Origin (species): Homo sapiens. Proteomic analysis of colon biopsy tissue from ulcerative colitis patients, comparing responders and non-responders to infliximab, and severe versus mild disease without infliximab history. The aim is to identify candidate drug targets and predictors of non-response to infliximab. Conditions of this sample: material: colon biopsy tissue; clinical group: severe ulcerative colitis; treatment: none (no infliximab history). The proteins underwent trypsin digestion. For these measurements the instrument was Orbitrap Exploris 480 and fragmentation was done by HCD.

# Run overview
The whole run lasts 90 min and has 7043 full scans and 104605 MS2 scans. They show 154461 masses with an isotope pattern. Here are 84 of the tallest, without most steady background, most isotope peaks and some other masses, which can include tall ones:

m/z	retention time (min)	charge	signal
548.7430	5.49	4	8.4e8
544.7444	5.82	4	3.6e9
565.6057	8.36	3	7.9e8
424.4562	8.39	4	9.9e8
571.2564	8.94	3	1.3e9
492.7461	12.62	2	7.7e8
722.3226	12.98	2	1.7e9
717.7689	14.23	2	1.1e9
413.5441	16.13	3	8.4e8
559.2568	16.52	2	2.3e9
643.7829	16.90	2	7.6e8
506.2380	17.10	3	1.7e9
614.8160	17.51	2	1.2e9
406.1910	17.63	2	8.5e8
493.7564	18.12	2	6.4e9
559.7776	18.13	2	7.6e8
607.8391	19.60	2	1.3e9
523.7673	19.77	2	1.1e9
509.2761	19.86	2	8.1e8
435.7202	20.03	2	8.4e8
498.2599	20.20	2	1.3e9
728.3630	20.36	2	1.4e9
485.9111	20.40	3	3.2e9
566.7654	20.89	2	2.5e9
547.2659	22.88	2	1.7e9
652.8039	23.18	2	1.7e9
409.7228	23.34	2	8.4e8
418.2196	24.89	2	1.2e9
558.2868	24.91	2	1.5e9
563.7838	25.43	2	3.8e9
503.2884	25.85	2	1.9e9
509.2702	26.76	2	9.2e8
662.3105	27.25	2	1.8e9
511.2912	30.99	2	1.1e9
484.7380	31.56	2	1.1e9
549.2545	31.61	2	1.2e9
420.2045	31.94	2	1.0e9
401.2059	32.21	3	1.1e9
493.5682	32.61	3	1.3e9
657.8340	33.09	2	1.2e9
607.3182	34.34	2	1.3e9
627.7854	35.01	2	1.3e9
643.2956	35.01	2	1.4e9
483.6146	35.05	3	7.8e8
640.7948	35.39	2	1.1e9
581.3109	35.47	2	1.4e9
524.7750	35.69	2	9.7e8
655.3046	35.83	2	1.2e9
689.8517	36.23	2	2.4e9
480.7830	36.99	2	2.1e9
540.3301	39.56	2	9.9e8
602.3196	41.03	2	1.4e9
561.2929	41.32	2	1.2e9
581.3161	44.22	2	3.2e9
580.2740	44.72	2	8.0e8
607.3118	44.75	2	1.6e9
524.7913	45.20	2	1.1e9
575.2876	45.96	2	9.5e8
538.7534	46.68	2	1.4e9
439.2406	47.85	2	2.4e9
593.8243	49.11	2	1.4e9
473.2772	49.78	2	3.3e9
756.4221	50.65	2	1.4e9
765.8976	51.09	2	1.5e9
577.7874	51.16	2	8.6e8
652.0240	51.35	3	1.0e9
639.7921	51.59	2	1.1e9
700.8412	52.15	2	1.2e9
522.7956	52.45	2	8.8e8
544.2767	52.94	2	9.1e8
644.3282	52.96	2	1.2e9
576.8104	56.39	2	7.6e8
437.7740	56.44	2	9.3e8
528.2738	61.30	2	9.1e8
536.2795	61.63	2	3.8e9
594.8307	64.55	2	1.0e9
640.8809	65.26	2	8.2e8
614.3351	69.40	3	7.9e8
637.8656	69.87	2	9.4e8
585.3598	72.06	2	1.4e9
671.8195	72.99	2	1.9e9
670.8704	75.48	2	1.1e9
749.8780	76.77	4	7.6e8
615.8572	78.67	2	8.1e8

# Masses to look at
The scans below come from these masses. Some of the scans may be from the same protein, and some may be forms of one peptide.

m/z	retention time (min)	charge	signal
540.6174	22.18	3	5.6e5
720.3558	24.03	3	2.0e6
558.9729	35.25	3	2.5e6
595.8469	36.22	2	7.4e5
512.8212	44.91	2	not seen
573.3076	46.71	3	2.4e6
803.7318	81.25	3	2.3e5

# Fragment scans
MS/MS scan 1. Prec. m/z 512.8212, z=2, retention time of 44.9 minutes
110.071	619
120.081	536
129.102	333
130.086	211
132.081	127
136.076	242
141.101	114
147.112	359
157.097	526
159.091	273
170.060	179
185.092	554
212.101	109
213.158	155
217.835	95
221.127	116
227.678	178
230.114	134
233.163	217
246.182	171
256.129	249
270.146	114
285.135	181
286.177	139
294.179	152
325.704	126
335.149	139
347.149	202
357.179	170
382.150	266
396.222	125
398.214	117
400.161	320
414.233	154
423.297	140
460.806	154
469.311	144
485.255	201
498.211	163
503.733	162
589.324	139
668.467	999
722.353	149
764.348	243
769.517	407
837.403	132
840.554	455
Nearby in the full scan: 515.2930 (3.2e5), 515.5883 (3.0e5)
Call: SPATPIVLVK [99%]
From: Villin-like protein (VILL, O15195)
Assignments:
* 129.102 = y1-H2O
* 130.086 = y1-NH3
* 147.112 = y1
* 157.097 = a2
* 185.092 = b2
* 246.182 = y2
* 256.129 = b3
* 270.146 = internal-PAT
* 357.179 = b4
* 423.297 = internal-PIVL
* 469.311 = y9++
* 668.467 = y6
* 769.517 = y7
* 840.554 = y8

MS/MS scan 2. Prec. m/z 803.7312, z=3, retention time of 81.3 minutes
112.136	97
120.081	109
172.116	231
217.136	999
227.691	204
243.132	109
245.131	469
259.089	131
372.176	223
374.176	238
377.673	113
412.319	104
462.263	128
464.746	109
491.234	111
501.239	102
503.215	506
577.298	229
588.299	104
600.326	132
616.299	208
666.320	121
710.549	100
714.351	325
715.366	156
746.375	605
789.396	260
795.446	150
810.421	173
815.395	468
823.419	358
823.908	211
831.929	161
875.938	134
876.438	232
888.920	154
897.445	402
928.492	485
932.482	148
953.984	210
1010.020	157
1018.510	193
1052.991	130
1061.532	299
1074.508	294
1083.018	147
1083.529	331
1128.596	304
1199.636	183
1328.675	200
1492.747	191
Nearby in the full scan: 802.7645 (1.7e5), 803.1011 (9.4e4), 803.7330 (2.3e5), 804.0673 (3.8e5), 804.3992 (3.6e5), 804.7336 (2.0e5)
Call: MLEEIMK(carb)YEASILTHDSSIR [90%]
From: Fibrinogen gamma chain (FGG, P02679)
Assignments:
* 217.136 = a2
* 243.132 = internal-LE
* 245.131 = b2
* 372.176 = internal-LEE
* 374.176 = b3
* 462.263 = y4
* 464.746 = y8++
* 503.215 = b4
* 577.298 = y5
* 600.326 = y11++
* 616.299 = b5
* 714.351 = y6
* 746.375 = y13++
* 789.396 = b13-NH3++
* 815.395 = y7
* 823.419 = y14-NH3++
* 831.929 = y14++
* 888.920 = y15-NH3++
* 897.445 = y15++
* 928.492 = y8
* 953.984 = y16++
* 1018.510 = y17++
* 1052.991 = b18-NH3++
* 1074.508 = y18-NH3++
* 1083.018 = y18++
* 1128.596 = y10
* 1199.636 = y11
* 1328.675 = y12

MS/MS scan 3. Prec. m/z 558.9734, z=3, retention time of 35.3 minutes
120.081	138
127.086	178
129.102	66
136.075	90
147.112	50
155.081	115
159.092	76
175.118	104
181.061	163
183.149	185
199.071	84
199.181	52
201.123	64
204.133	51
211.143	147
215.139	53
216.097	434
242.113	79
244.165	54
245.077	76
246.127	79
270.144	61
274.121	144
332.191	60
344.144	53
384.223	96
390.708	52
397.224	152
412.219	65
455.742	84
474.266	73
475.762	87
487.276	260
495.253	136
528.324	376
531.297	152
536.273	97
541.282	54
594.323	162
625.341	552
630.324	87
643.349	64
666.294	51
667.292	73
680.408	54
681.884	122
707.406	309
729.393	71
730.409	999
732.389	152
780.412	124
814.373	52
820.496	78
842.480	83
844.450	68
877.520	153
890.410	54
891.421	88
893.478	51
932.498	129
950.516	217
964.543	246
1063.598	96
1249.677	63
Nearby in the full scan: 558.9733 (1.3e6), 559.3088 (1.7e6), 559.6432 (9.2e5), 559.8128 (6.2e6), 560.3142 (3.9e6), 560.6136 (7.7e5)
Call: SQPIWIGLHDPQKR [99%]
From: Regenerating islet-derived protein 4 (REG4, Q9BYZ8)
Assignments:
* 159.092 = W immonium
* 175.118 = y1
* 183.149 = internal-PI-CO
* 199.071 = b2-NH3
* 211.143 = internal-PI
* 216.097 = b2
* 390.708 = y6++
* 397.224 = internal-PIW
* 475.762 = y8++
* 487.276 = y12+++
* 528.324 = y4
* 625.341 = y10++
* 643.349 = y5
* 680.408 = internal-PIWIGL
* 681.884 = y11++
* 730.409 = y12++
* 780.412 = y6
* 932.498 = y8-H2O
* 950.516 = y8
* 1063.598 = y9
* 1249.677 = y10
Further peaks fit a co-eluting peptide: GPSGLLVYQGK/2 at m/z 559.81, with y1 147.112, b2 155.081, y2 204.133, b3 242.113, y3 332.191, b5 412.219, y4 495.253, y5 594.323, y6 707.406, y7 820.496, y9 964.543

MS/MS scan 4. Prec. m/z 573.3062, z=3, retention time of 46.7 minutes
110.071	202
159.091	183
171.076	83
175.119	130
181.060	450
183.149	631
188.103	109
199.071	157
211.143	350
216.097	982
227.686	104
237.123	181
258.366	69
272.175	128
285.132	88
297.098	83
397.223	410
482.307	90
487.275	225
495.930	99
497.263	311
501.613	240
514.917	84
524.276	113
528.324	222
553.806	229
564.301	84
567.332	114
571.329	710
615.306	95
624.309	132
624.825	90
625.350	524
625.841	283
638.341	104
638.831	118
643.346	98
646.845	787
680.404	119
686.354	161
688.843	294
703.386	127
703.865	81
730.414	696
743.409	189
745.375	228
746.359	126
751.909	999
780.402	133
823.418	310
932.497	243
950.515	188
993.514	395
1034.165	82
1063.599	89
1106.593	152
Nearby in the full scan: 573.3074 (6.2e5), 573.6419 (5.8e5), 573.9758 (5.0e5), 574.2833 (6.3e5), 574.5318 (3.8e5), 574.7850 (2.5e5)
Compared with scan 3, the neutral mass is about 43.00 Da heavier. The peaks in common include scan 3's b2 and y1. Moved by the same mass, divided by the ion's charge: that scan's y4 to 571.329, y5 to 686.354, y6 to 823.418, y8 to 993.514, y8++ to 497.263.
Call: SQPIWIGLHDPQK(carb)R [85%]
From: Regenerating islet-derived protein 4 (REG4, Q9BYZ8)
Assignments:
* 110.071 = H immonium
* 159.091 = W immonium
* 175.119 = y1
* 183.149 = internal-PI-CO
* 188.103 = a2
* 199.071 = b2-NH3
* 211.143 = internal-PI
* 216.097 = b2
* 397.223 = internal-PIW
* 497.263 = y8++
* 501.613 = y12+++
* 553.806 = y9++
* 571.329 = y4
* 646.845 = y10++
* 686.354 = y5
* 703.386 = y11++
* 743.409 = y12-NH3++
* 751.909 = y12++
* 823.418 = y6
* 993.514 = y8
* 1106.593 = y9

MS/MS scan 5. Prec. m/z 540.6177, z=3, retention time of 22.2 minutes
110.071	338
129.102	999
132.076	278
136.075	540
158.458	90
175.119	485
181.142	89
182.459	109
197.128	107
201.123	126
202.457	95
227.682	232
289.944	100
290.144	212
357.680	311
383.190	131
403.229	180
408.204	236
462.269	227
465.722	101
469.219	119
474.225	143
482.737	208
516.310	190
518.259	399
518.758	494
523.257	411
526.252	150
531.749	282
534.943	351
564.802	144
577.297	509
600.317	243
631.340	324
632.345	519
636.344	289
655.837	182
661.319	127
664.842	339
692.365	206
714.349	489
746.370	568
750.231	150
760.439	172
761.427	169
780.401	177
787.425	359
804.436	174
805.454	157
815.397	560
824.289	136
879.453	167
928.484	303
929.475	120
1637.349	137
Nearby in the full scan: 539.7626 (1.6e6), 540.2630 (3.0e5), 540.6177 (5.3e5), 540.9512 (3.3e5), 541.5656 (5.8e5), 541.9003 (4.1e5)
Compared with scan 2, this peptide measures about 789.34 Da lighter. Shared peaks include that scan's y4, y5, y6, y7, y8, y11++ and y13++.
Call: KYEASILTHDSSIR [99%]
From: Fibrinogen gamma chain (FGG, P02679)
Assignments:
* 110.071 = H immonium
* 136.075 = Y immonium
* 175.119 = y1
* 201.123 = internal-SI
* 290.144 = b5++
* 357.680 = y6++
* 403.229 = b7++
* 408.204 = y7++
* 462.269 = y4
* 534.943 = parent-NH3+++
* 564.802 = y10++
* 577.297 = y5
* 600.317 = y11++
* 655.837 = y12-H2O++
* 664.842 = y12++
* 692.365 = b6
* 714.349 = y6
* 746.370 = y13++
* 787.425 = b7-H2O
* 805.454 = b7
* 815.397 = y7
* 928.484 = y8

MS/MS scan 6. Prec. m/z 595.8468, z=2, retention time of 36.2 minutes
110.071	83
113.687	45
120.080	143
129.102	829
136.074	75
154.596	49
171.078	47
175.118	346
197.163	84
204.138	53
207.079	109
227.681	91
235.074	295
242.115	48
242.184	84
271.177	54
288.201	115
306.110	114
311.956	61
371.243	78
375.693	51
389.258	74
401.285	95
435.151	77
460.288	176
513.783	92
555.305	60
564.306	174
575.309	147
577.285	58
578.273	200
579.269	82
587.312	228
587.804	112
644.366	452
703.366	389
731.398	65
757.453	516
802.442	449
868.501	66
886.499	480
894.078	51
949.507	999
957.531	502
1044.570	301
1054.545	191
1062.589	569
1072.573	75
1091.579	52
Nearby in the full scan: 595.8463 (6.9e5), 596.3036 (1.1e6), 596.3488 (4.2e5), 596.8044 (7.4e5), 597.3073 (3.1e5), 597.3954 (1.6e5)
Call: KLFVQDLATR [99%]
From: Kinesin-1 heavy chain (KIF5B, P33176)
Assignments:
* 120.080 = F immonium
* 175.118 = y1
* 242.184 = b2
* 371.243 = b3-H2O
* 389.258 = b3
* 460.288 = y4
* 575.309 = y5
* 703.366 = y6
* 731.398 = b6
* 802.442 = y7
* 949.507 = y8
* 1044.570 = y9-H2O
* 1062.589 = y9
Further peaks fit a co-eluting peptide: M(ox)SAEINEIIR/2 at m/z 596.30, with b2 235.074, y2 288.201, b3 306.110, y3 401.285, b4 435.151, y5 644.366, y6 757.453, y7 886.499, y8 957.531

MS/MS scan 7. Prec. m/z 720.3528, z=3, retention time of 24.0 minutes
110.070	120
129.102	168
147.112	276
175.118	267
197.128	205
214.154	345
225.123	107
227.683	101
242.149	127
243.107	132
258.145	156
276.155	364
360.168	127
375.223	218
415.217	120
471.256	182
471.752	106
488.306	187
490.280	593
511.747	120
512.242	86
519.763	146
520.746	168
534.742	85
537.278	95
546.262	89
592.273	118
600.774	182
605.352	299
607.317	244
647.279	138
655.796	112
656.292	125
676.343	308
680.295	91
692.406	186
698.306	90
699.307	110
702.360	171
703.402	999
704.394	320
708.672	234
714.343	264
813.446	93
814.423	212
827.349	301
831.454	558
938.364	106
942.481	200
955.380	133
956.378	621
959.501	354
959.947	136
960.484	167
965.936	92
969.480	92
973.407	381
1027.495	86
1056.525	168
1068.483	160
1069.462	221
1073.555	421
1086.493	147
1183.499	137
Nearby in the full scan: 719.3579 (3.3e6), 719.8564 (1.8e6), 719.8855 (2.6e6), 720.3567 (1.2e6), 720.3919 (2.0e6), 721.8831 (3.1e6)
Call: QLDDKDEEINQQSQLVEK [99%]
From: Kinesin-1 heavy chain (KIF5B, P33176)
Assignments:
* 129.102 = y1-H2O
* 147.112 = y1
* 214.154 = a2
* 225.123 = b2-NH3
* 242.149 = b2
* 243.107 = internal-NQ
* 258.145 = y2-H2O
* 276.155 = y2
* 375.223 = y3
* 471.256 = y8-H2O++
* 471.752 = y8-NH3++
* 488.306 = y4
* 534.742 = b9-H2O++
* 537.278 = y9++
* 600.774 = b10++
* 655.796 = b11-H2O++
* 656.292 = b11-NH3++
* 703.402 = y6
* 714.343 = parent-H2O+++
* 813.446 = y7-H2O
* 814.423 = y7-NH3
* 831.454 = y7
* 942.481 = y8-NH3
* 956.378 = b8-NH3
* 973.407 = b8
* 1056.525 = y9-NH3
* 1068.483 = b9-H2O
* 1069.462 = b9-NH3
* 1073.555 = y9
* 1086.493 = b9
* 1183.499 = b10-NH3

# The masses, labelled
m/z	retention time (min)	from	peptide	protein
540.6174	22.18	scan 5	KYEASILTHDSSIR	FGG
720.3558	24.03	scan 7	QLDDKDEEINQQSQLVEK	KIF5B
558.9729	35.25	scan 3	SQPIWIGLHDPQKR	REG4
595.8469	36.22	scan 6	KLFVQDLATR	KIF5B
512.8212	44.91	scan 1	SPATPIVLVK	VILL
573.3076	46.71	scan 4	SQPIWIGLHDPQK(carb)R	REG4
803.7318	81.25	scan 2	MLEEIMK(carb)YEASILTHDSSIR	FGG

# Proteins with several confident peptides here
- Scans 2 and 5: 2 peptides of Fibrinogen gamma chain (FGG, P02679). These scans cover residues 115-134 of its 453 residues.
- Scans 6 and 7: 2 peptides of Kinesin-1 heavy chain (KIF5B, P33176). These scans cover residues 431-448 and 801-810 of its 963 residues.